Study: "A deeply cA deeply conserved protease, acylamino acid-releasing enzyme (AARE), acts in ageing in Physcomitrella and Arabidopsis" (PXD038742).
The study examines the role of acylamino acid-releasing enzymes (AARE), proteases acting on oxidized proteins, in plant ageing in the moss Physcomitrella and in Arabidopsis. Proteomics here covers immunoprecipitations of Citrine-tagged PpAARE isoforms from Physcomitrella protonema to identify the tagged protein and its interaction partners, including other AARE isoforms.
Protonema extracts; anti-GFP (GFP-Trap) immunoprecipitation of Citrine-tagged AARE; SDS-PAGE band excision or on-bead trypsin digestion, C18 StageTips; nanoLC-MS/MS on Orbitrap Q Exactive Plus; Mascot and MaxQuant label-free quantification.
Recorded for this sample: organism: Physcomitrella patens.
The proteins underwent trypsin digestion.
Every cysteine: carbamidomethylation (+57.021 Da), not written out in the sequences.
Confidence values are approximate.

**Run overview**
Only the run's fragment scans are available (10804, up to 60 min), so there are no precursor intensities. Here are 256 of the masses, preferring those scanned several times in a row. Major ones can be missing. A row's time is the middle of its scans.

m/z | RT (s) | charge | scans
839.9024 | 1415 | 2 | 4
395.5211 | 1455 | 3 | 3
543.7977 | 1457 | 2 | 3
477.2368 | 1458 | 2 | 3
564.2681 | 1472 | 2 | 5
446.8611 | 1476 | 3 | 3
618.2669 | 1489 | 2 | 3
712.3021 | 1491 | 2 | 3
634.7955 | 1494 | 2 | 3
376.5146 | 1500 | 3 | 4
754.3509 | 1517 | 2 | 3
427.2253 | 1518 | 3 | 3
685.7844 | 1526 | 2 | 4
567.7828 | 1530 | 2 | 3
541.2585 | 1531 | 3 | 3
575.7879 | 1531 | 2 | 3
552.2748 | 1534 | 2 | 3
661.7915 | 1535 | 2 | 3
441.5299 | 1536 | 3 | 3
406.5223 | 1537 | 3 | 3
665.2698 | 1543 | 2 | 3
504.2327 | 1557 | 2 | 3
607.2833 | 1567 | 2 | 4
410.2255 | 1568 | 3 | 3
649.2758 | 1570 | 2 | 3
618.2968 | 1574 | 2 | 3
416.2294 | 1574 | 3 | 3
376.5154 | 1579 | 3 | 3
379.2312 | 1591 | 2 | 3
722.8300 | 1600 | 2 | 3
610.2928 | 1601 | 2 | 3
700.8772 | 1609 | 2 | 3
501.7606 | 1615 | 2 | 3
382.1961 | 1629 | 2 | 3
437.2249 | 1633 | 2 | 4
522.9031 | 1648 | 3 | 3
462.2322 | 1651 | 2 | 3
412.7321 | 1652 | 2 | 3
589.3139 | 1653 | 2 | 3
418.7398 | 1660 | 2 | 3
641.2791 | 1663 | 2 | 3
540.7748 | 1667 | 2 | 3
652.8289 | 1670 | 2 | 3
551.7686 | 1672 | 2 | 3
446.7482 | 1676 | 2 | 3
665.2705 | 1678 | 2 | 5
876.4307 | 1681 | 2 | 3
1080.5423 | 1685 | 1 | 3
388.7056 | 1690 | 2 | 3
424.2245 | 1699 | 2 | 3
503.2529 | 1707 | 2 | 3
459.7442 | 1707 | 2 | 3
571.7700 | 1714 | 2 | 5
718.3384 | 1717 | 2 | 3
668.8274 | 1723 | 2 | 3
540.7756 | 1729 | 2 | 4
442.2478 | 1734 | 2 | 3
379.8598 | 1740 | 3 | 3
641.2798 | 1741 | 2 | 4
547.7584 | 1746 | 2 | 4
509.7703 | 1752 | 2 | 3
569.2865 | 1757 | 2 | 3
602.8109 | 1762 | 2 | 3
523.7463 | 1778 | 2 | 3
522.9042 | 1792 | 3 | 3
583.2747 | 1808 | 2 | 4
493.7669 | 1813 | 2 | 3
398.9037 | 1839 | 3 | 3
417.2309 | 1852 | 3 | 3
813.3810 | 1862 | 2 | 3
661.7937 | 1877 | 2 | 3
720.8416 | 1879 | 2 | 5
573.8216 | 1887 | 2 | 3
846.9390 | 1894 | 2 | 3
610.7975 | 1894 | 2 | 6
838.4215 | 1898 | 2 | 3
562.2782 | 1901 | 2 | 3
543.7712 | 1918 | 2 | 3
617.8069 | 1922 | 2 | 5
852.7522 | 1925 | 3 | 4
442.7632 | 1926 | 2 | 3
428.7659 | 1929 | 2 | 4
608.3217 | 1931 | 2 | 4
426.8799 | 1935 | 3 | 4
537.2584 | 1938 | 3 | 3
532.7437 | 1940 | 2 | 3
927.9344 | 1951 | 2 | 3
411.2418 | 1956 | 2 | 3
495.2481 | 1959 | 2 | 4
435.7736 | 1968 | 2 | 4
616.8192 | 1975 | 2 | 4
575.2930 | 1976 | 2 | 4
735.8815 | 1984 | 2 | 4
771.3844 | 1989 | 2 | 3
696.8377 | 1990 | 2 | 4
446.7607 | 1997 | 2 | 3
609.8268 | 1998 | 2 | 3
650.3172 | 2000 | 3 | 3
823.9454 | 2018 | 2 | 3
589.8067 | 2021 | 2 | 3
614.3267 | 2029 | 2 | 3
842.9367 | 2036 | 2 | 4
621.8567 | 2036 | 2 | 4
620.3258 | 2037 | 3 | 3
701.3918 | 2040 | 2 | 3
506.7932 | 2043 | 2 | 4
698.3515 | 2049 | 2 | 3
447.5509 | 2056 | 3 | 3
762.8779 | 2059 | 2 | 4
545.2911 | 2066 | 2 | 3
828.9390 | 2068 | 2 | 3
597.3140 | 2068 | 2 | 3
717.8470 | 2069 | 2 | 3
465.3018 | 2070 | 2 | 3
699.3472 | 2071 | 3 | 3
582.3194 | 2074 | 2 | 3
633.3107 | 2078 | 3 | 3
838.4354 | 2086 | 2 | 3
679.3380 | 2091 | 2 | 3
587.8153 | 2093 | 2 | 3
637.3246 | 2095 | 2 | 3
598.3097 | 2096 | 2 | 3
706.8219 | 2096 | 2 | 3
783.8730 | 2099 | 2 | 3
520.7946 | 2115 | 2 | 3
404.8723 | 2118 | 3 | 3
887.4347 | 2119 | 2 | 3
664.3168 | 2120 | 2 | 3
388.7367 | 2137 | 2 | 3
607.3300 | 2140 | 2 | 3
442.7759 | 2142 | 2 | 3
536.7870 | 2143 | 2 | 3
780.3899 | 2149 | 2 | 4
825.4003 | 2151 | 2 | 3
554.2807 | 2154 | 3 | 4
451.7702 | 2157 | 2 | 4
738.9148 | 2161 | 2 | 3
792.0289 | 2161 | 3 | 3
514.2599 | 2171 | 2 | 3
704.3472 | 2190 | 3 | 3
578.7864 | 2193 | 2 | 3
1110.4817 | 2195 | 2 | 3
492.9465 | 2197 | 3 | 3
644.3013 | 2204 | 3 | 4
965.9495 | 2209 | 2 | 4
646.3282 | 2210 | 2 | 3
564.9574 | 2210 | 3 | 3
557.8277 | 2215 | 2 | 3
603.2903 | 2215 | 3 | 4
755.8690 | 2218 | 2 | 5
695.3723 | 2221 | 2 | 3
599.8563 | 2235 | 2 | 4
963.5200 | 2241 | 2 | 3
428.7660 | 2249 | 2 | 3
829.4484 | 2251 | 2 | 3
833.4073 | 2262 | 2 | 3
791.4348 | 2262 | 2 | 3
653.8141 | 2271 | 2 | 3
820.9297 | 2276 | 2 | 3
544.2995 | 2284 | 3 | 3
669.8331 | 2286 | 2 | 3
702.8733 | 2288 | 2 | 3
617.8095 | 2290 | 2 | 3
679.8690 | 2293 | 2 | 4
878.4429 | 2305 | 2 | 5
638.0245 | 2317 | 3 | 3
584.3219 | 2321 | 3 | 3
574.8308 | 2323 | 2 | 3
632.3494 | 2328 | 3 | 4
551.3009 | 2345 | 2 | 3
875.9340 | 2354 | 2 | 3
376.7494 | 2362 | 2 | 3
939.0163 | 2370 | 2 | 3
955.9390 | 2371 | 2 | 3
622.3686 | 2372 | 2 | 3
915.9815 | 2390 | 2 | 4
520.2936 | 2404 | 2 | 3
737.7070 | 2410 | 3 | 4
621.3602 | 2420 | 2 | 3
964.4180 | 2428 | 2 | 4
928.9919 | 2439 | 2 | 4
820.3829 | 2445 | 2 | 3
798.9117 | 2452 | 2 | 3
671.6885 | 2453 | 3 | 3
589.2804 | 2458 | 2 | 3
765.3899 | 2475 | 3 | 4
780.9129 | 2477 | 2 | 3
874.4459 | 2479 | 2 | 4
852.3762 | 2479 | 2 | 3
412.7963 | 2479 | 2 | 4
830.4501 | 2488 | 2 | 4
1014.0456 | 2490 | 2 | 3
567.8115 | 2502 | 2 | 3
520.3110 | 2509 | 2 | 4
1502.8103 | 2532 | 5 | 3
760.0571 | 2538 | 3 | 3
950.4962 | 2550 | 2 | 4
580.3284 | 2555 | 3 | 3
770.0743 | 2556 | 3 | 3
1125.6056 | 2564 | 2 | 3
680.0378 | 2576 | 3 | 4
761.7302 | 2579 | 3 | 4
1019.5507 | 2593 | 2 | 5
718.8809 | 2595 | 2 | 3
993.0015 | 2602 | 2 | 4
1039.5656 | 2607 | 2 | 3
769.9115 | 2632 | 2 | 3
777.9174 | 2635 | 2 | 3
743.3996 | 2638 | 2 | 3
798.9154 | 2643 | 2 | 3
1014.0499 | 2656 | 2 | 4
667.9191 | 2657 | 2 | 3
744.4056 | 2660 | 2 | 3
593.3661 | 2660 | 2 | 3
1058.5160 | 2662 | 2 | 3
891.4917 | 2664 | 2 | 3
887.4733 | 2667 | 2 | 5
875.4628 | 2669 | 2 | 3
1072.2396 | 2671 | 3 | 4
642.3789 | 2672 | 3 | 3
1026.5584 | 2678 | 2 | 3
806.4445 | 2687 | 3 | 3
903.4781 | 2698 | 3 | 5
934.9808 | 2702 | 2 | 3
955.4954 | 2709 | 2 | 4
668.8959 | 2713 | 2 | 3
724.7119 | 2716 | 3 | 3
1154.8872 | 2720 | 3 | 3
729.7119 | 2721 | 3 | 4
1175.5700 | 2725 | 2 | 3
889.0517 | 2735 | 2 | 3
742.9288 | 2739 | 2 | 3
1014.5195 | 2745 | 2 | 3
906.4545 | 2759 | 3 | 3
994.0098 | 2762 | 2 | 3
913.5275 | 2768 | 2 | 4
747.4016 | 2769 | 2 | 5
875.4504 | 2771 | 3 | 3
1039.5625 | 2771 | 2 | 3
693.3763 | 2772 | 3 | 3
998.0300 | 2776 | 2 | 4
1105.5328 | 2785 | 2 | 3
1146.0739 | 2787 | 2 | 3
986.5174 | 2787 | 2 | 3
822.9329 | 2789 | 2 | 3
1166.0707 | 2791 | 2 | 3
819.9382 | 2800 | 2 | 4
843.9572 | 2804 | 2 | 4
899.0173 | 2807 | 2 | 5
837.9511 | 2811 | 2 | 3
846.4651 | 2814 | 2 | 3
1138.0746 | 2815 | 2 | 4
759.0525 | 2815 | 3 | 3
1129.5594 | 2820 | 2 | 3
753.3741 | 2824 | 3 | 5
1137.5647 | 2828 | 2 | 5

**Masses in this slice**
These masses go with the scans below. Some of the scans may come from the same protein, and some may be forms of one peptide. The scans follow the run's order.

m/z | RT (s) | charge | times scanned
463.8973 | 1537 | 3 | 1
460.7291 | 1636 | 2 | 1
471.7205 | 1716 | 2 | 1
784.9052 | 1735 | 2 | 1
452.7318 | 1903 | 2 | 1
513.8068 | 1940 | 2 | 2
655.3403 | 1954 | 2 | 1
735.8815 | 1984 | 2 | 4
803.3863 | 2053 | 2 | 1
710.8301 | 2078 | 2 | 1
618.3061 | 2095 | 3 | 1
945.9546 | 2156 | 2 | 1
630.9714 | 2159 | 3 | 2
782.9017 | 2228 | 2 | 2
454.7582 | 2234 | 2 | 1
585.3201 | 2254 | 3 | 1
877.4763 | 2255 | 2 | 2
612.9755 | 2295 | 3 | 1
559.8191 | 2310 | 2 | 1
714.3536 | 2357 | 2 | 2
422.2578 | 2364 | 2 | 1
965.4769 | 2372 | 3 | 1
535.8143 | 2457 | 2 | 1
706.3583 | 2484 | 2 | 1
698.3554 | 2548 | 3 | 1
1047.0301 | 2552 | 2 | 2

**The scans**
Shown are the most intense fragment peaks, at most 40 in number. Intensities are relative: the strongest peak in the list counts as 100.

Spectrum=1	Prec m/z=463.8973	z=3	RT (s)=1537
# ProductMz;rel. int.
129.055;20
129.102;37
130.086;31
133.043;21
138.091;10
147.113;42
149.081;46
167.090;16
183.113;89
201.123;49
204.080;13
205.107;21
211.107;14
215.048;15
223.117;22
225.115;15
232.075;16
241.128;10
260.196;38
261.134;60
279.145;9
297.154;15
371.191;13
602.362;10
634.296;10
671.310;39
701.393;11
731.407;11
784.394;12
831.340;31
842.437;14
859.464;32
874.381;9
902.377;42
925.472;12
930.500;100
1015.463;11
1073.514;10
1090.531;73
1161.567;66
Peaks accounted for: y(1) = 147.11; y(2) = 260.20; y(5) = 602.36; y(6) = 731.41; y(7) = 859.46; y(8) = 930.50; y(9) = 1090.53; y(10) = 1161.57; y(1)-H2O = 129.10; y(1)-NH3 = 130.09; y(7)-NH3 = 842.44; y(9)-NH3 = 1073.51; b(2)-H2O = 211.11; a(2) = 201.12; int. AC-CO = 204.08; int. AC = 232.08; imm. C(cam) = 133.04
ID: EVACAQERGEIK 0.99

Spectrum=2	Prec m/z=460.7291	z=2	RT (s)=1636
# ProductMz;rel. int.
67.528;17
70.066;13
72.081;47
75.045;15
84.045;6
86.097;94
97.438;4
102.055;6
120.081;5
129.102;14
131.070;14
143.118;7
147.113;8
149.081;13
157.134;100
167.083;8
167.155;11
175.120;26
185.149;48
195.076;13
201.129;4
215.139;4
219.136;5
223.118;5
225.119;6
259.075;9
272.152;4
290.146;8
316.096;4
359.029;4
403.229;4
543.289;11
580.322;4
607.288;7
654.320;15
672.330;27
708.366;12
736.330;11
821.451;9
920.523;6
Peaks accounted for: y(1) = 175.12; y(2) = 290.15; y(3) = 403.23; y(5) = 607.29; y(6) = 736.33; y(5)-CH4SO = 543.29; y(6)-CH4SO = 672.33; a(2) = 157.13; imm. E-H2O = 84.05; imm. L/I = 86.10; imm. E = 102.06
ID: AIEM(ox)GLDR 0.98

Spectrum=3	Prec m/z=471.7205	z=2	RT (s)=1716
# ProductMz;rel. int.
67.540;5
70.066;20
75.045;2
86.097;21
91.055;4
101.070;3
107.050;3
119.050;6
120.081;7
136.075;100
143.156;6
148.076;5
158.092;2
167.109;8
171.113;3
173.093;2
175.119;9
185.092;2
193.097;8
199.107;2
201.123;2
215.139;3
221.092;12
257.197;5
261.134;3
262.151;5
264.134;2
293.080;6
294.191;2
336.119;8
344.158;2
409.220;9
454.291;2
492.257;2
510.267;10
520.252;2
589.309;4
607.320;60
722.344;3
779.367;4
Peaks accounted for: y(1) = 175.12; y(2) = 262.15; y(3) = 409.22; y(4) = 510.27; y(5) = 607.32; y(6) = 722.34; y(7) = 779.37; b(2) = 221.09; b(3) = 336.12; y(1)-NH3 = 158.09; y(4)-H2O = 492.26; y(5)-H2O = 589.31; a(2) = 193.10; int. PT-CO = 171.11; int. PT = 199.11; imm. P = 70.07; imm. F = 120.08; imm. Y = 136.08
ID: YGDPTFSR 0.99

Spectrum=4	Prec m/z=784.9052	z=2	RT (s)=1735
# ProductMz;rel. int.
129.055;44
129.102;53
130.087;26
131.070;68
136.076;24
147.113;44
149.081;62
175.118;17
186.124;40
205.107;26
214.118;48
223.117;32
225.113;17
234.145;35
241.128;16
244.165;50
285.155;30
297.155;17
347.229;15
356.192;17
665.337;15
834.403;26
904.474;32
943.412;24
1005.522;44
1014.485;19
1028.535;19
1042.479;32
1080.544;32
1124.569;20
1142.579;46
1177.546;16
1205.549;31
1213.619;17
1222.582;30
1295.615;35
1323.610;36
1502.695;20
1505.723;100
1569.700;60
Peaks accounted for: y(1) = 147.11; y(2) = 234.15; y(3) = 347.23; y(10) = 904.47; y(11) = 1005.52; y(12) = 1142.58; y(13) = 1213.62; b(2) = 214.12; b(3) = 285.16; b(4) = 356.19; b(7) = 665.34; b(14) = 1222.58; y(1)-H2O = 129.10; y(1)-NH3 = 130.09; y(12)-H2O = 1124.57; b(14)-NH3 = 1205.55; a(2) = 186.12
ID: NVAAAHTGAGVASDISK 0.99

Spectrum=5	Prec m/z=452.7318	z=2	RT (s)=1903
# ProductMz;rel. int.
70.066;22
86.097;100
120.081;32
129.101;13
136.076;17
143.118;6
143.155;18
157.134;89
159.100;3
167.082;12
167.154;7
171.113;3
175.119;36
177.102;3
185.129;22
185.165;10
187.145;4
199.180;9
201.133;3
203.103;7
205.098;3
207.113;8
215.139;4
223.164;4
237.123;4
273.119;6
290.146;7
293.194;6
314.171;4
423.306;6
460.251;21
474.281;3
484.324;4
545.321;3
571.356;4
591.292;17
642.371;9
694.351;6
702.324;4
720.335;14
Against scan 2, this peptide measures about 15.99 Da lighter. Recurring here: scan 2's y(1) and y(2). Shifted by that mass: scan 2's y(5) to 591.29, y(6) to 720.34.
Peaks accounted for: y(1) = 175.12; y(2) = 290.15; y(4) = 460.25; y(5) = 591.29; y(6) = 720.34; b(2) = 185.13; b(3) = 314.17; y(2)-NH3 = 273.12; y(6)-H2O = 702.32; a(2) = 157.13; int. GL-CO = 143.12; int. GL = 171.11; imm. L/I = 86.10
ID: AIEMGLDR 0.99

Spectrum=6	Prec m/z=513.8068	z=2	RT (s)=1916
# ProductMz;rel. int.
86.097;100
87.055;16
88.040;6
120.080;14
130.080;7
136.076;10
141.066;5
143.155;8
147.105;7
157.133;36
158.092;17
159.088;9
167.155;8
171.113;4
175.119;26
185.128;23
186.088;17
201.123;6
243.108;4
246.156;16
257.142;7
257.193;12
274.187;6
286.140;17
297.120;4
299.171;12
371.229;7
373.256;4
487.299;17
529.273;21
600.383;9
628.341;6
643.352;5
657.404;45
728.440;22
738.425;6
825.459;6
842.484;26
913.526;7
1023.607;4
Peaks accounted for: y(1) = 175.12; y(2) = 274.19; y(3) = 373.26; y(4) = 487.30; y(5) = 600.38; y(6) = 657.40; y(7) = 728.44; y(8) = 842.48; y(9) = 913.53; b(2) = 185.13; b(3) = 299.17; y(1)-NH3 = 158.09; y(8)-NH3 = 825.46; a(2) = 157.13; int. GL = 171.11; int. AN = 186.09; int. NAG = 243.11; imm. L/I = 86.10; imm. N = 87.06
ID: LANAGLNVVR 0.99

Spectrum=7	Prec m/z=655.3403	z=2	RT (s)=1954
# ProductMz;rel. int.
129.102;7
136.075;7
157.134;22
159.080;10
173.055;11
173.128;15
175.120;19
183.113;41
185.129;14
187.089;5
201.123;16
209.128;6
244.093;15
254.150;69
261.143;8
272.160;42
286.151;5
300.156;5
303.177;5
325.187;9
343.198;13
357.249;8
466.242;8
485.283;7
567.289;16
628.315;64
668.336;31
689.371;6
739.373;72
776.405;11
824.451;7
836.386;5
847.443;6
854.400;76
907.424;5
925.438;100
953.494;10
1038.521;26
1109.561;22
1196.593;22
Peaks accounted for: y(1) = 175.12; y(2) = 303.18; y(3) = 466.24; y(4) = 567.29; y(5) = 668.34; y(6) = 739.37; y(7) = 854.40; y(8) = 925.44; y(9) = 1038.52; y(10) = 1109.56; y(11) = 1196.59; b(2) = 201.12; b(3) = 272.16; y(2)-NH3 = 286.15; y(7)-H2O = 836.39; y(8)-H2O = 907.42; b(2)-H2O = 183.11; b(3)-H2O = 254.15; a(2) = 173.13; int. AL-CO = 157.13; int. AL = 185.13; int. LAD = 300.16; int. SALA = 343.20; imm. Y = 136.08
ID: ISALADATTYQR 0.99

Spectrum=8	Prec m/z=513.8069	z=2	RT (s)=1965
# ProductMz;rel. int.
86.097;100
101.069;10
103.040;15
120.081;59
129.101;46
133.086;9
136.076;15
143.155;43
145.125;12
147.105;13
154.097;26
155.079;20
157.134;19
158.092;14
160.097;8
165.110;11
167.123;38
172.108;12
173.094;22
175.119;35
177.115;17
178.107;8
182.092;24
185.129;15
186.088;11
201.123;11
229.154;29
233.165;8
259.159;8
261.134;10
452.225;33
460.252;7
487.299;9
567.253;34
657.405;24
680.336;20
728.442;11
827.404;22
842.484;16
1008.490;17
The same precursor as scan 6. Shared peaks include scan 6's b(2), y(1), y(4), y(6), y(7) and y(8).
Peaks accounted for: y(1) = 175.12; y(4) = 487.30; y(6) = 657.41; y(7) = 728.44; y(8) = 842.48; b(2) = 185.13; y(1)-NH3 = 158.09; a(2) = 157.13; imm. L/I = 86.10
ID: LANAGLNVVR 0.99
Probable co-eluting peptide: QAFLDNYR (2+), giving y(3) = 452.23; y(4) = 567.25; y(5) = 680.34; y(6) = 827.40

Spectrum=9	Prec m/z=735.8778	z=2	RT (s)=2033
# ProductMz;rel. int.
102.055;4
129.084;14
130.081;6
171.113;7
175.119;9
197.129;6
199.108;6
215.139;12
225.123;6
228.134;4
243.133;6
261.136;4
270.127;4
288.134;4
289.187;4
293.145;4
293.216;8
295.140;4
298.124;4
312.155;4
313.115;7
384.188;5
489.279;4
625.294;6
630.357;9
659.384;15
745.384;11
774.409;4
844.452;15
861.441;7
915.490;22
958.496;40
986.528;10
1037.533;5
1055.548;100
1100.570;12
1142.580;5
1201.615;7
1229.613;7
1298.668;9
Peaks accounted for: y(1) = 175.12; y(5) = 630.36; y(6) = 745.38; y(7) = 844.45; y(8) = 915.49; y(9) = 986.53; y(10) = 1100.57; y(11) = 1201.62; y(12) = 1298.67; int. APTN = 384.19; imm. E = 102.06
ID: TAPTNAAVDNIVER 0.99

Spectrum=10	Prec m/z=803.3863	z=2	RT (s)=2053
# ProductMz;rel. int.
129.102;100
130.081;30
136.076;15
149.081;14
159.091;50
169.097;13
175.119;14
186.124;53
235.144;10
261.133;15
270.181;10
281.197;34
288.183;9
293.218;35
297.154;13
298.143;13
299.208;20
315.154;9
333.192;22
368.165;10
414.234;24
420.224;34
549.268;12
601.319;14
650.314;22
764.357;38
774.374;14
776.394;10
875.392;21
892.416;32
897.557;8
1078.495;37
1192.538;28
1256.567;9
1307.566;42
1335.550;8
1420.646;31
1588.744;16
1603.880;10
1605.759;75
Peaks accounted for: y(2) = 333.19; y(3) = 420.22; y(4) = 549.27; y(5) = 650.31; y(6) = 764.36; y(7) = 892.42; y(8) = 1078.50; y(9) = 1192.54; y(10) = 1307.57; y(11) = 1420.65; b(2) = 186.12; b(3) = 299.21; b(4) = 414.23; y(1)-H2O = 129.10; y(7)-NH3 = 875.39; b(2)-NH3 = 169.10; b(3)-H2O = 281.20; p = 1605.76; imm. W = 159.09
ID: GKLDNWQNTESWK 0.99

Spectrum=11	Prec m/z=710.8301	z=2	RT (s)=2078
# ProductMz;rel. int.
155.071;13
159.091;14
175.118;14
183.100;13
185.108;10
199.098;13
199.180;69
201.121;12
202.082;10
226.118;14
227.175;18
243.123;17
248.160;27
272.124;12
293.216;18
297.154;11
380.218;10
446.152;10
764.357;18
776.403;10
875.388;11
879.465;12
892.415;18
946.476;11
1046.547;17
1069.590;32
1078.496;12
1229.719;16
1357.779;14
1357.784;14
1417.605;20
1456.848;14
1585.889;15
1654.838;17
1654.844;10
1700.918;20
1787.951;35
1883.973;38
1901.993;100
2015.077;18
Against scan 10, the neutral mass is about 185.11 Da lighter. Shared peaks include that scan's y(6), y(7) and y(8).
Peaks accounted for: y(6) = 764.36; y(7) = 892.42; y(8) = 1078.50; y(7)-NH3 = 875.39; a(2) = 201.12; imm. W = 159.09
ID: LDNWQNTESWK 0.90

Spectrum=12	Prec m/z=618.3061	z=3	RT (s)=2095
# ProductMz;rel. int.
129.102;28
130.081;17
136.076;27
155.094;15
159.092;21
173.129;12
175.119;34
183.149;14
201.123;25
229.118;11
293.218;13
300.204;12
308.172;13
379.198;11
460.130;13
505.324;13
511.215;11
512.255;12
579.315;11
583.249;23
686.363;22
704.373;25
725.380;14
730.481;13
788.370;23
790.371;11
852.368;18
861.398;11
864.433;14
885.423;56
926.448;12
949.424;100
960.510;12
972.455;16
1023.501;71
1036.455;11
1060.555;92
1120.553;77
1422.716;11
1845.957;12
Peaks accounted for: y(1) = 175.12; y(7) = 852.37; y(8) = 949.42; y(9) = 1036.46; b(3) = 308.17; b(7) = 704.37; b(15)²⁺ = 790.37; y(7)-CH4SO = 788.37; y(8)-CH4SO = 885.42; y(9)-CH4SO = 972.46; b(7)-H2O = 686.36
ID: GHLPPTTISPGDM(ox)VCVR 0.90

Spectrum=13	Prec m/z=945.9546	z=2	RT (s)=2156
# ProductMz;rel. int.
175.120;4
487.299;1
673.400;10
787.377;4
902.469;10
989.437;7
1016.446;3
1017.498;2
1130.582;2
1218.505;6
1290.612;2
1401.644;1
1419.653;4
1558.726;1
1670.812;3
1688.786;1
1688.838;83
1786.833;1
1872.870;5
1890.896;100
Peaks accounted for: y(1) = 175.12; y(5) = 487.30; y(7) = 673.40; y(9) = 902.47; y(10) = 1017.50; y(11) = 1130.58; y(12) = 1290.61; y(13) = 1419.65; y(15) = 1688.84; b(8) = 989.44; b(10) = 1218.51; y(13)-H2O = 1401.64; y(14)-NH3 = 1558.73; y(16)-NH3 = 1786.83; p = 1890.90
ID: SDLRECLDNDSVAAGIR 0.99

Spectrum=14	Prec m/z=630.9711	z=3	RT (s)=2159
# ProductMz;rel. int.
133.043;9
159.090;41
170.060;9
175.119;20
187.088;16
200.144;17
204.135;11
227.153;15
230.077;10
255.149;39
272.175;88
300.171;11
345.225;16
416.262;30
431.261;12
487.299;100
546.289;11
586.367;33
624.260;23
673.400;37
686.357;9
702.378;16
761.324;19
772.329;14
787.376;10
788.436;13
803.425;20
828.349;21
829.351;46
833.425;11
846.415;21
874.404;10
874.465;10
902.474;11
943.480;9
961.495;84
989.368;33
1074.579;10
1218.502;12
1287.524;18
The same neutral mass as scan 13, at another charge and at about the same time. Shared peaks include that scan's b(10), y(1), y(5), y(7) and y(9).
Peaks accounted for: y(1) = 175.12; y(3) = 345.23; y(4) = 416.26; y(5) = 487.30; y(6) = 586.37; y(7) = 673.40; y(8) = 788.44; y(9) = 902.47; b(6) = 761.32; b(7) = 874.40; b(10) = 1218.50; b(11)-H2O = 1287.52; a(7) = 846.42; imm. C(cam) = 133.04
ID: SDLRECLDNDSVAAGIR 0.99
Probable co-eluting peptide: WISATGVDNIGK (2+), giving y(2) = 204.14; b(2) = 300.17; y(4) = 431.26; y(5) = 546.29; y(7) = 702.38; y(8) = 803.43; y(9) = 874.47; y(10) = 961.50; y(11) = 1074.58

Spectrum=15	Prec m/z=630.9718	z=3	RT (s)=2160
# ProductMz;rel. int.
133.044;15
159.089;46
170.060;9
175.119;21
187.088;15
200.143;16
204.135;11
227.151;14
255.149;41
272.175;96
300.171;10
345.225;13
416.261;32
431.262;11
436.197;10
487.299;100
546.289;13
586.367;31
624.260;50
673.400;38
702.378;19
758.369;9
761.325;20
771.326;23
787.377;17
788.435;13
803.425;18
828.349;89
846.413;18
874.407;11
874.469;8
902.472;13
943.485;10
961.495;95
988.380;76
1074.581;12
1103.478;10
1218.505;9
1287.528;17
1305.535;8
Same neutral mass as scan 13, at another charge and at about the same time. Shared peaks include that scan's b(10), y(1), y(5), y(7) and y(9).
Peaks accounted for: y(1) = 175.12; y(3) = 345.23; y(4) = 416.26; y(5) = 487.30; y(6) = 586.37; y(7) = 673.40; y(9) = 902.47; b(6) = 761.33; b(7) = 874.41; b(9) = 1103.48; b(10) = 1218.51; b(11) = 1305.54; b(11)-H2O = 1287.53; a(7) = 846.41; imm. C(cam) = 133.04
ID: SDLRECLDNDSVAAGIR 0.99
Probable co-eluting peptide: WISATGVDNIGK (2+), giving y(2) = 204.14; b(2) = 300.17; y(4) = 431.26; y(5) = 546.29; y(7) = 702.38; y(8) = 803.43; y(9) = 874.47; y(10) = 961.50; y(11) = 1074.58

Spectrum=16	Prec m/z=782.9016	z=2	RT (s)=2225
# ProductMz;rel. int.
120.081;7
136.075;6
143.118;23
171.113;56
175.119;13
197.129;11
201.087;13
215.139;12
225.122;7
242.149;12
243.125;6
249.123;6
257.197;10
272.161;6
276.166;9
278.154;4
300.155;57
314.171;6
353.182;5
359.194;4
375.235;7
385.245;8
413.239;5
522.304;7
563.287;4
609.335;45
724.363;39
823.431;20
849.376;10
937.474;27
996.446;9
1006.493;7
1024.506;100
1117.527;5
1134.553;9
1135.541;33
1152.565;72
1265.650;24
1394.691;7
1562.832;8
Peaks accounted for: y(1) = 175.12; y(2) = 276.17; y(3) = 375.24; y(4) = 522.30; y(5) = 609.34; y(6) = 724.36; y(7) = 823.43; y(8) = 937.47; y(9) = 1024.51; y(10) = 1152.57; y(11) = 1265.65; y(12) = 1394.69; b(2) = 171.11; b(3) = 300.16; b(4) = 413.24; y(9)-H2O = 1006.49; y(10)-H2O = 1134.55; y(10)-NH3 = 1135.54; a(2) = 143.12; a(3) = 272.16; a(4) = 385.25; int. AE = 201.09; int. IQ = 242.15; int. AEI = 314.17; imm. F = 120.08
ID: VAEIQSNVDSFVTR 0.99

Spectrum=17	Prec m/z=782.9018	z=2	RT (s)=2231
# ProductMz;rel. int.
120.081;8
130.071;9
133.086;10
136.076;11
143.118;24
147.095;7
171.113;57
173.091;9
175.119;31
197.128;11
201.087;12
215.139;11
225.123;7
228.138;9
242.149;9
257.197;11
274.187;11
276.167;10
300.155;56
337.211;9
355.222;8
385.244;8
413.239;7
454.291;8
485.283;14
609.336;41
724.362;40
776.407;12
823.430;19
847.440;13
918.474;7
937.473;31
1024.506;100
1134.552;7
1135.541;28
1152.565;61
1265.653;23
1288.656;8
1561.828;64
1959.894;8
The same precursor as scan 16 and at about the same time. Shared peaks include that scan's y(2), y(5), y(6), y(7), y(8), y(9), y(10) and y(11).
Peaks accounted for: y(1) = 175.12; y(2) = 276.17; y(5) = 609.34; y(6) = 724.36; y(7) = 823.43; y(8) = 937.47; y(9) = 1024.51; y(10) = 1152.57; y(11) = 1265.65; b(2) = 171.11; b(3) = 300.16; b(4) = 413.24; y(10)-H2O = 1134.55; y(10)-NH3 = 1135.54; a(2) = 143.12; a(4) = 385.24; int. AE-CO = 173.09; int. AE = 201.09; int. IQ = 242.15; imm. F = 120.08
ID: VAEIQSNVDSFVTR 0.99

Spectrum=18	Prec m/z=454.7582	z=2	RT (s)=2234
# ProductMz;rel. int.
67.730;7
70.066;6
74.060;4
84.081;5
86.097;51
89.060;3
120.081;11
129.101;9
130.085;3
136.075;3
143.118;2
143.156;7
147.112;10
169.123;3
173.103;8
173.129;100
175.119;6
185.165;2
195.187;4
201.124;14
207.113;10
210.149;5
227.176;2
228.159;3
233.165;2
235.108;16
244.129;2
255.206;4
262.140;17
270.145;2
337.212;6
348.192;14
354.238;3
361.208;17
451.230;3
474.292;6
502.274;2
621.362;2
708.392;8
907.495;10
Peaks accounted for: y(1) = 147.11; y(2) = 262.14; y(3) = 361.21; y(4) = 474.29; y(5) = 621.36; y(6) = 708.39; b(2) = 201.12; y(1)-H2O = 129.10; y(1)-NH3 = 130.09; y(2)-H2O = 244.13; b(3)-H2O = 270.15; a(2) = 173.13; int. SF-CO = 207.11; int. SF = 235.11; int. LSF = 348.19; imm. K-NH3 = 84.08; imm. L/I = 86.10; imm. F = 120.08
ID: SLSFIVDK 0.99

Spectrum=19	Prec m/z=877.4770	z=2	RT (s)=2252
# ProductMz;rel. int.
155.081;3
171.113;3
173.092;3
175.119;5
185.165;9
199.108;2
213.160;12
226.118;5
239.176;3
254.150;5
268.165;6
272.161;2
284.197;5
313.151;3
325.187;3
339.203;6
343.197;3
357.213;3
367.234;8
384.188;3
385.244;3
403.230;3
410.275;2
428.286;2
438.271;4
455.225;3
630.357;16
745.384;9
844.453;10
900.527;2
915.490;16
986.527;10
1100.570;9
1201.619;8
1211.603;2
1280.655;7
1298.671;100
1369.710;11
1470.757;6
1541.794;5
Against scan 9, the neutral mass is about 283.20 Da heavier. Shared peaks include that scan's y(5), y(6), y(7), y(8), y(9), y(10), y(11) and y(12).
Peaks accounted for: y(1) = 175.12; y(3) = 403.23; y(5) = 630.36; y(6) = 745.38; y(7) = 844.45; y(8) = 915.49; y(9) = 986.53; y(10) = 1100.57; y(11) = 1201.62; y(12) = 1298.67; y(13) = 1369.71; y(14) = 1470.76; y(15) = 1541.79; b(2) = 213.16; b(3) = 284.20; b(4) = 385.24; y(12)-H2O = 1280.66; b(4)-H2O = 367.23; b(5)-H2O = 438.27; a(2) = 185.17; int. AT-H2O = 155.08; int. AV = 171.11; int. AT = 173.09; int. PT = 199.11; int. PTN = 313.15; int. LATA = 357.21; int. APTN = 384.19; int. PTNAA = 455.23
ID: VLATAPTNAAVDNIVER 0.99

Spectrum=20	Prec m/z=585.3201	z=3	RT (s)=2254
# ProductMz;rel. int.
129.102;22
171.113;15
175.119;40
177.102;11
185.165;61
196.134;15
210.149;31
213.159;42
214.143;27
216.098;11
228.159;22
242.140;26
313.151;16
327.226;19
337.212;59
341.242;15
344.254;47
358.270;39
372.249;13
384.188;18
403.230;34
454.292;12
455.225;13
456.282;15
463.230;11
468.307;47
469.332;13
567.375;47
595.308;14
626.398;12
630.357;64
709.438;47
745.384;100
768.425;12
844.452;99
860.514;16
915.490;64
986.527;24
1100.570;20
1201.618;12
The same neutral mass as scan 19, in a different charge state and at about the same time. Shared peaks include that scan's y(3), y(5), y(6), y(7), y(8), y(9), y(10) and y(11).
Peaks accounted for: y(1) = 175.12; y(3) = 403.23; y(5) = 630.36; y(6) = 745.38; y(7) = 844.45; y(8) = 915.49; y(9) = 986.53; y(10) = 1100.57; y(11) = 1201.62; b(2) = 213.16; b(5) = 456.28; b(8) = 768.43; a(2) = 185.17; int. AV = 171.11; int. TN = 216.10; int. PTN = 313.15; int. APTN = 384.19; int. PTNAA = 455.23
ID: VLATAPTNAAVDNIVER 0.99

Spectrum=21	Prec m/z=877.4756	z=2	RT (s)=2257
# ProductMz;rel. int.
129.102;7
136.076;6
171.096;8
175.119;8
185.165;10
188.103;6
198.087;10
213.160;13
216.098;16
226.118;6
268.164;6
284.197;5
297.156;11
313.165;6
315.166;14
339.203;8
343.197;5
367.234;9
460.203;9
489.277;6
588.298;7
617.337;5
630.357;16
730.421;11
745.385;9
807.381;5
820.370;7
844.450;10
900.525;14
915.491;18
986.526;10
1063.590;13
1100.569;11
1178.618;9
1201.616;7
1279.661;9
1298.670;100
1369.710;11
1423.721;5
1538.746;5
The same neutral mass as scan 20, at another charge and at about the same time. The peaks in common include that scan's y(1), y(5), y(6), y(7), y(8), y(9), y(10) and y(11).
Peaks accounted for: y(1) = 175.12; y(5) = 630.36; y(6) = 745.39; y(7) = 844.45; y(8) = 915.49; y(9) = 986.53; y(10) = 1100.57; y(11) = 1201.62; y(12) = 1298.67; y(13) = 1369.71; b(2) = 213.16; b(3) = 284.20; b(4)-H2O = 367.23; a(2) = 185.17; int. TN-CO = 188.10; int. TN-H2O = 198.09; int. TN = 216.10
ID: VLATAPTNAAVDNIVER 0.99

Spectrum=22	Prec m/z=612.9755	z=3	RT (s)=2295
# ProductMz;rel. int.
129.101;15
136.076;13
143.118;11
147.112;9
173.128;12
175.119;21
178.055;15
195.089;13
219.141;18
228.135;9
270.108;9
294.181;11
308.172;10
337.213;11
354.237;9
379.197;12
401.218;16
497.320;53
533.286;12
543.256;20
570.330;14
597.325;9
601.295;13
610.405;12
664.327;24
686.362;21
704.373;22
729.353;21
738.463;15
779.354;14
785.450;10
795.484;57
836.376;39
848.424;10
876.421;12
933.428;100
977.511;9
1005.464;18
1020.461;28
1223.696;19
Against scan 12, the neutral mass is about 15.99 Da lighter. Recurring here: that scan's b(3), b(7) and y(1). Shifted by that mass: that scan's y(7) to 836.38, y(8) to 933.43, y(9) to 1020.46.
Peaks accounted for: y(1) = 175.12; y(4) = 533.29; y(5) = 664.33; y(6) = 779.35; y(7) = 836.38; y(8) = 933.43; y(9) = 1020.46; b(2) = 195.09; b(3) = 308.17; b(7) = 704.37; b(7)-H2O = 686.36; int. PGD = 270.11; int. PPTTIS = 597.33
ID: GHLPPTTISPGDMVCVR 0.99
Probable co-eluting peptide: RSIEDQFESI (2+), giving b(5) = 601.30; b(6) = 729.35; b(7) = 876.42; b(8) = 1005.46

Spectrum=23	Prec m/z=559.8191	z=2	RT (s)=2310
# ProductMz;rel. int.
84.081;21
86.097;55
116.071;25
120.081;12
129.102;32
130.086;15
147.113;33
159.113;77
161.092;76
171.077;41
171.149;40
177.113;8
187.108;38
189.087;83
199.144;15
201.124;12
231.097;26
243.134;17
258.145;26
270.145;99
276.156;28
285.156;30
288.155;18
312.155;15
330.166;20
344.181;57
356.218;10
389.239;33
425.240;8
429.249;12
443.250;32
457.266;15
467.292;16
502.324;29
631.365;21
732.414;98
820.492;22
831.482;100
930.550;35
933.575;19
Peaks accounted for: y(1) = 147.11; y(2) = 276.16; y(3) = 389.24; y(4) = 502.32; y(5) = 631.37; y(6) = 732.41; y(7) = 831.48; y(8) = 930.55; b(2) = 189.09; b(3) = 288.16; y(1)-H2O = 129.10; y(1)-NH3 = 130.09; y(2)-H2O = 258.15; y(8)-NH3²⁺ = 457.27; b(2)-H2O = 171.08; b(3)-H2O = 270.15; a(2) = 161.09; int. SV-CO = 159.11; int. VV-CO = 171.15; int. SV = 187.11; int. VV = 199.14; int. VT = 201.12; int. TE = 231.10; int. EL = 243.13; int. VTE-H2O = 312.16; int. VTE = 330.17; int. TEL = 344.18; int. ELI = 356.22; int. VTEL = 443.25; imm. K-NH3 = 84.08; imm. L/I = 86.10
ID: TSVVTELIEK 0.99

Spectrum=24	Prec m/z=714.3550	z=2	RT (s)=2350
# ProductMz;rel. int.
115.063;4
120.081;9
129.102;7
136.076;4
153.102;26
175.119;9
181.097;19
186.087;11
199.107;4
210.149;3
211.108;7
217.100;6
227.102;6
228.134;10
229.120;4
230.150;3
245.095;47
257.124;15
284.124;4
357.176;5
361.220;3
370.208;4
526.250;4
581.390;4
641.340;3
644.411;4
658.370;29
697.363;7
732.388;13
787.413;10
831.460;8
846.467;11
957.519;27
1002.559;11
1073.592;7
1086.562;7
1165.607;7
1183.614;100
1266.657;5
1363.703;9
Peaks accounted for: y(1) = 175.12; y(5) = 658.37; y(6) = 787.41; y(8) = 957.52; y(9) = 1086.56; y(10) = 1183.61; b(2) = 245.10; y(5)-NH3 = 641.34; y(10)-H2O = 1165.61; y(11)-CH4SO = 1266.66; b(2)-CH4SO = 181.10; a(2) = 217.10; int. PE-CO = 199.11; int. PE = 227.10; int. PEG = 284.12; int. PEGLE = 526.25
ID: PM(ox)PEGLEPLCLR 0.98

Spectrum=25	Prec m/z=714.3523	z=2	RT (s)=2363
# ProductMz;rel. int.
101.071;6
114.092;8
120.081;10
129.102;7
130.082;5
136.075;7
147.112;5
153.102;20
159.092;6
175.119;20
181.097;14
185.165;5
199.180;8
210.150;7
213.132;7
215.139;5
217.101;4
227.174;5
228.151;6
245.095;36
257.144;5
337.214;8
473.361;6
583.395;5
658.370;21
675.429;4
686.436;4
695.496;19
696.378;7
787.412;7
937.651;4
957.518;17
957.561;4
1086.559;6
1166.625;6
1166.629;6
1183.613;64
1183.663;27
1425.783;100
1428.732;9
The same precursor as scan 24 and at about the same time. The peaks in common include that scan's b(2), y(1), y(5), y(6), y(8), y(9) and y(10).
Peaks accounted for: y(1) = 175.12; y(5) = 658.37; y(6) = 787.41; y(8) = 957.52; y(9) = 1086.56; y(10) = 1183.61; b(2) = 245.10; b(2)-CH4SO = 181.10; a(2) = 217.10
ID: PM(ox)PEGLEPLCLR 0.98

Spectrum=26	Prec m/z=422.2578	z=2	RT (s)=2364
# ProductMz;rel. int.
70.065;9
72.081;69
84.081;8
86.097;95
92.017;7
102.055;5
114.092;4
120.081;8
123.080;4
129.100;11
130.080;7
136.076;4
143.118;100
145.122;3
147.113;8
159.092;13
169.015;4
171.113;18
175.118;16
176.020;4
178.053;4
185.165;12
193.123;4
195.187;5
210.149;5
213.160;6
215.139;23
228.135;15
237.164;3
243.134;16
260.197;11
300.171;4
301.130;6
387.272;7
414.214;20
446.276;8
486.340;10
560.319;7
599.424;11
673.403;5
Peaks accounted for: y(1) = 147.11; y(2) = 260.20; y(3) = 446.28; y(4) = 560.32; y(5) = 673.40; b(2) = 171.11; a(2) = 143.12; int. VI-CO = 185.17; int. VI = 213.16; int. IN = 228.14; int. WL = 300.17; int. NW = 301.13; int. INW = 414.21; imm. V = 72.08; imm. K-NH3 = 84.08; imm. L/I = 86.10; imm. W = 159.09
ID: AVINWLK 0.98

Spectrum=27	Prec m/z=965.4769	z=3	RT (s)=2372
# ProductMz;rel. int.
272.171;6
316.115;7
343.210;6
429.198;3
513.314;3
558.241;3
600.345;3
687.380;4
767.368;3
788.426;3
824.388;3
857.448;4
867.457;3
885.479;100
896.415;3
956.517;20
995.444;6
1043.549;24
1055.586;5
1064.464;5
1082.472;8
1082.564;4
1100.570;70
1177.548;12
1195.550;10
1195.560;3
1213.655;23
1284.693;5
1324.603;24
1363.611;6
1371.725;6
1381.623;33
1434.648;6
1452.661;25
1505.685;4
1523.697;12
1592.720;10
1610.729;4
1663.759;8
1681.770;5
Peaks accounted for: y(2) = 272.17; y(3) = 343.21; y(5) = 513.31; y(6) = 600.35; y(7) = 687.38; y(8) = 788.43; y(9) = 885.48; y(10) = 956.52; y(11) = 1043.55; y(12) = 1100.57; y(13) = 1213.66; y(14) = 1284.69; y(15) = 1371.73; b(3) = 316.12; b(4) = 429.20; b(5) = 558.24; b(9) = 995.44; b(10) = 1082.47; b(11) = 1195.56; b(12) = 1324.60; b(13) = 1381.62; b(14) = 1452.66; b(15) = 1523.70; b(16) = 1610.73; b(17) = 1681.77; y(12)-H2O = 1082.56; b(10)-H2O = 1064.46; b(11)-H2O = 1177.55; b(13)-H2O = 1363.61; b(14)-H2O = 1434.65; b(15)-H2O = 1505.69; b(16)-H2O = 1592.72; b(17)-H2O = 1663.76
ID: DAELEATHQSLEGAASAIGSAPTSSGIAPR 0.99

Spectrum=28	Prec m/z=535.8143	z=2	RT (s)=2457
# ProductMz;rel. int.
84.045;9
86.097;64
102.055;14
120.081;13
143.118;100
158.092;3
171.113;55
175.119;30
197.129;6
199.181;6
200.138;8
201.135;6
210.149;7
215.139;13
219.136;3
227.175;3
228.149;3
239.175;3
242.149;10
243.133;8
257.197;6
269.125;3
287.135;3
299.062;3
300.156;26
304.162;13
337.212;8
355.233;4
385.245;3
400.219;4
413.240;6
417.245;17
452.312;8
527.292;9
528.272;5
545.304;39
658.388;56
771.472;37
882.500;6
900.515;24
Peaks accounted for: y(1) = 175.12; y(2) = 304.16; y(3) = 417.25; y(4) = 545.30; y(5) = 658.39; y(6) = 771.47; y(7) = 900.52; b(2) = 171.11; b(3) = 300.16; b(4) = 413.24; y(1)-NH3 = 158.09; y(2)-NH3 = 287.14; y(3)-NH3 = 400.22; y(4)-H2O = 527.29; y(4)-NH3 = 528.27; y(7)-H2O = 882.50; a(2) = 143.12; a(4) = 385.25; int. LL-CO = 199.18; int. LE-CO = 215.14; int. LL = 227.18; int. LQ = 242.15; int. LE = 243.13; int. LLQ = 355.23; imm. E-H2O = 84.05; imm. L/I = 86.10; imm. E = 102.06
ID: GLELLQIER 0.99

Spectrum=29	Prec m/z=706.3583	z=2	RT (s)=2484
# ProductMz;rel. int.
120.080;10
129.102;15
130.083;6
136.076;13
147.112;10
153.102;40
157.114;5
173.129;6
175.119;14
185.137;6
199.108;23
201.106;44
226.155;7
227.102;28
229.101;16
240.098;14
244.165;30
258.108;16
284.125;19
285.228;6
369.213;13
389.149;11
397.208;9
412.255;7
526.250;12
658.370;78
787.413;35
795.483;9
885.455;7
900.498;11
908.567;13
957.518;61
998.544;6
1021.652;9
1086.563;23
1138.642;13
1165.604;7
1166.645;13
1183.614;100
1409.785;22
Relative to scan 25, the neutral mass is about 15.99 Da lighter. Recurring here: scan 25's y(1), y(5), y(6), y(8), y(9) and y(10). Moved by the same mass: scan 25's b(2) to 229.10.
Peaks accounted for: y(1) = 175.12; y(5) = 658.37; y(6) = 787.41; y(7) = 900.50; y(8) = 957.52; y(9) = 1086.56; y(10) = 1183.61; b(2) = 229.10; y(10)-H2O = 1165.60; a(2) = 201.11; int. PE-CO = 199.11; int. PE = 227.10; int. PEG = 284.13; int. PEGL = 397.21; int. PEGLE = 526.25
ID: PMPEGLEPLCLR 0.99

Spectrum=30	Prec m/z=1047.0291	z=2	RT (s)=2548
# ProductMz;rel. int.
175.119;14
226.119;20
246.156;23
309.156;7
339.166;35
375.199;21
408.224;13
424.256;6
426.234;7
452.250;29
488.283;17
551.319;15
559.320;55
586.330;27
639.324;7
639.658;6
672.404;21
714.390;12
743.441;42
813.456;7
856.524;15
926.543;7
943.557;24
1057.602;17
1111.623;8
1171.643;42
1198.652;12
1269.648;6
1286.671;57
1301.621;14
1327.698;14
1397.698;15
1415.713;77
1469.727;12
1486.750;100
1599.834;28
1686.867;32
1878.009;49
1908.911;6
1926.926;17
Peaks accounted for: y(1) = 175.12; y(2) = 246.16; y(3) = 375.20; y(4) = 488.28; y(5) = 559.32; y(6) = 672.40; y(7) = 743.44; y(8) = 856.52; y(9) = 943.56; y(10) = 1057.60; y(11) = 1171.64; y(11)²⁺ = 586.33; y(12) = 1286.67; y(13) = 1415.71; y(14) = 1486.75; y(15) = 1599.83; y(16) = 1686.87; y(12)-NH3 = 1269.65; y(13)-H2O = 1397.70; y(14)-NH3 = 1469.73; b(3)-H2O = 226.12
ID: GSVYSLAEDNNSIAIAIEAR 0.99

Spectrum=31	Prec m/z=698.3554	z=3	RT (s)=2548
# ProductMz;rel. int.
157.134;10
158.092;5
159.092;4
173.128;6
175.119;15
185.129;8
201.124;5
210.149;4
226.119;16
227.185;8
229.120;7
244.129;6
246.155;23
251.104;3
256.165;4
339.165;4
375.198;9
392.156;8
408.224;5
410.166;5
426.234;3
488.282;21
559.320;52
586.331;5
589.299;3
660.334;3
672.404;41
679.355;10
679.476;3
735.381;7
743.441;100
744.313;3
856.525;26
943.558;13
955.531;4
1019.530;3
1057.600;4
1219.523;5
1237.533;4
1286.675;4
The same neutral mass as scan 30, at another charge and at about the same time. Recurring here: scan 30's y(5), y(6), y(7), y(8), y(9), y(10), y(11)²⁺ and y(12).
Peaks accounted for: y(1) = 175.12; y(2) = 246.16; y(3) = 375.20; y(4) = 488.28; y(5) = 559.32; y(6) = 672.40; y(7) = 743.44; y(8) = 856.53; y(9) = 943.56; y(10) = 1057.60; y(11)²⁺ = 586.33; y(12) = 1286.68; b(3) = 244.13; b(12) = 1237.53; y(1)-NH3 = 158.09; b(3)-H2O = 226.12; b(6)-H2O = 589.30; b(7)-H2O = 660.33; b(12)-H2O = 1219.52; int. LA-CO = 157.13; int. SL-CO = 173.13; int. LA = 185.13; int. SL = 201.12; int. YS = 251.10; int. AIA = 256.17
ID: GSVYSLAEDNNSIAIAIEAR 0.99

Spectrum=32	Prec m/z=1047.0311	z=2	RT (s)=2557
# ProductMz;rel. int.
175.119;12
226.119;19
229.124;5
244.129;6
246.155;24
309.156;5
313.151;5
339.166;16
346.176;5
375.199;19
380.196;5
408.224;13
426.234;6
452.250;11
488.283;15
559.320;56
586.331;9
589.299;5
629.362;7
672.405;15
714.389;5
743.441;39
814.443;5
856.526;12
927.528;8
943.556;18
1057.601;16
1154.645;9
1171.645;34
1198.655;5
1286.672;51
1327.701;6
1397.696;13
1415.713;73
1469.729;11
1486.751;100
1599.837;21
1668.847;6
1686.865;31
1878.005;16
Same neutral mass as scan 31, at another charge and at about the same time. The peaks in common include that scan's y(5), y(6), y(7), y(8), y(9), y(10), y(11)²⁺ and y(12).
Peaks accounted for: y(1) = 175.12; y(2) = 246.16; y(3) = 375.20; y(4) = 488.28; y(5) = 559.32; y(6) = 672.41; y(7) = 743.44; y(8) = 856.53; y(9) = 943.56; y(10) = 1057.60; y(11) = 1171.65; y(11)²⁺ = 586.33; y(12) = 1286.67; y(13) = 1415.71; y(14) = 1486.75; y(15) = 1599.84; y(16) = 1686.87; b(3) = 244.13; y(13)-H2O = 1397.70; y(14)-NH3 = 1469.73; y(16)-H2O = 1668.85; b(3)-H2O = 226.12; b(6)-H2O = 589.30
ID: GSVYSLAEDNNSIAIAIEAR 0.99

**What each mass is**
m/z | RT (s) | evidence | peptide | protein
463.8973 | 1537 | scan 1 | EVACAQERGEIK | Helicase ATP-binding domain-containing protein (A0A2K1KLE9)
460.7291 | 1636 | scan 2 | AIEM(ox)GLDR | Helicase ATP-binding domain-containing protein (A0A2K1KLE9)
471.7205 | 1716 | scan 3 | YGDPTFSR | Helicase ATP-binding domain-containing protein (A0A2K1KLE9)
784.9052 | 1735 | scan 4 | NVAAAHTGAGVASDISK | Helicase ATP-binding domain-containing protein (A0A2K1KLE9)
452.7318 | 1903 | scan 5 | AIEMGLDR | Helicase ATP-binding domain-containing protein (A0A2K1KLE9)
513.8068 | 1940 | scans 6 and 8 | LANAGLNVVR | Helicase ATP-binding domain-containing protein (A0A2K1KLE9)
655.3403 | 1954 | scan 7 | ISALADATTYQR | Helicase ATP-binding domain-containing protein (A0A2K1KLE9)
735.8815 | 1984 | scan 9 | TAPTNAAVDNIVER | Helicase ATP-binding domain-containing protein (A0A2K1KLE9)
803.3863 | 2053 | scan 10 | GKLDNWQNTESWK | Helicase ATP-binding domain-containing protein (A0A2K1KLE9)
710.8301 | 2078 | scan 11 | LDNWQNTESWK | Helicase ATP-binding domain-containing protein (A0A2K1KLE9)
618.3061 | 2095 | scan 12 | GHLPPTTISPGDM(ox)VCVR | Helicase ATP-binding domain-containing protein (A0A2K1KLE9)
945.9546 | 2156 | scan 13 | SDLRECLDNDSVAAGIR | Helicase ATP-binding domain-containing protein (A0A2K1KLE9)
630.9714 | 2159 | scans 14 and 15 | SDLRECLDNDSVAAGIR | Helicase ATP-binding domain-containing protein (A0A2K1KLE9)
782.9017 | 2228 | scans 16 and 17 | VAEIQSNVDSFVTR | Helicase ATP-binding domain-containing protein (A0A2K1KLE9)
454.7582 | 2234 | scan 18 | SLSFIVDK | Helicase ATP-binding domain-containing protein (A0A2K1KLE9)
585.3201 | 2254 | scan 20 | VLATAPTNAAVDNIVER | Helicase ATP-binding domain-containing protein (A0A2K1KLE9)
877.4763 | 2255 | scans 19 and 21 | VLATAPTNAAVDNIVER | Helicase ATP-binding domain-containing protein (A0A2K1KLE9)
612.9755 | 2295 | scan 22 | GHLPPTTISPGDMVCVR | Helicase ATP-binding domain-containing protein (A0A2K1KLE9)
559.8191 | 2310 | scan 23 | TSVVTELIEK | Helicase ATP-binding domain-containing protein (A0A2K1KLE9)
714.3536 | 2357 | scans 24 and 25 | PM(ox)PEGLEPLCLR | Helicase ATP-binding domain-containing protein (A0A2K1KLE9)
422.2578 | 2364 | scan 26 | AVINWLK | Helicase ATP-binding domain-containing protein (A0A2K1KLE9)
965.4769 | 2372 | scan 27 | DAELEATHQSLEGAASAIGSAPTSSGIAPR | Helicase ATP-binding domain-containing protein (A0A2K1KLE9)
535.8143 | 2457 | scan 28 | GLELLQIER | Helicase ATP-binding domain-containing protein (A0A2K1KLE9)
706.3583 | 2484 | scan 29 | PMPEGLEPLCLR | Helicase ATP-binding domain-containing protein (A0A2K1KLE9)
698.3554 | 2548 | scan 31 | GSVYSLAEDNNSIAIAIEAR | Helicase ATP-binding domain-containing protein (A0A2K1KLE9)
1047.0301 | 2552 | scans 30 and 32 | GSVYSLAEDNNSIAIAIEAR | Helicase ATP-binding domain-containing protein (A0A2K1KLE9)

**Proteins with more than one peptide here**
- Scans 1, 2, 3, 4, 5, 6, 7, 8, 9, 10, 11, 12, 13, 14, 15, 16, 17, 18, 19, 20, 21, 22, 23, 24, 25, 26, 27, 28, 29, 30, 31 and 32: 20 peptides of Helicase ATP-binding domain-containing protein (LOC112282469, A0A2K1KLE9, Physcomitrium patens). These scans cover residues 95-111, 170-176, 185-196, 220-231, 258-270, 305-357, 397-413, 429-456, 467-478, 543-550, 566-575, 583-609, 624-631 and 649-665 of its 1011 residues.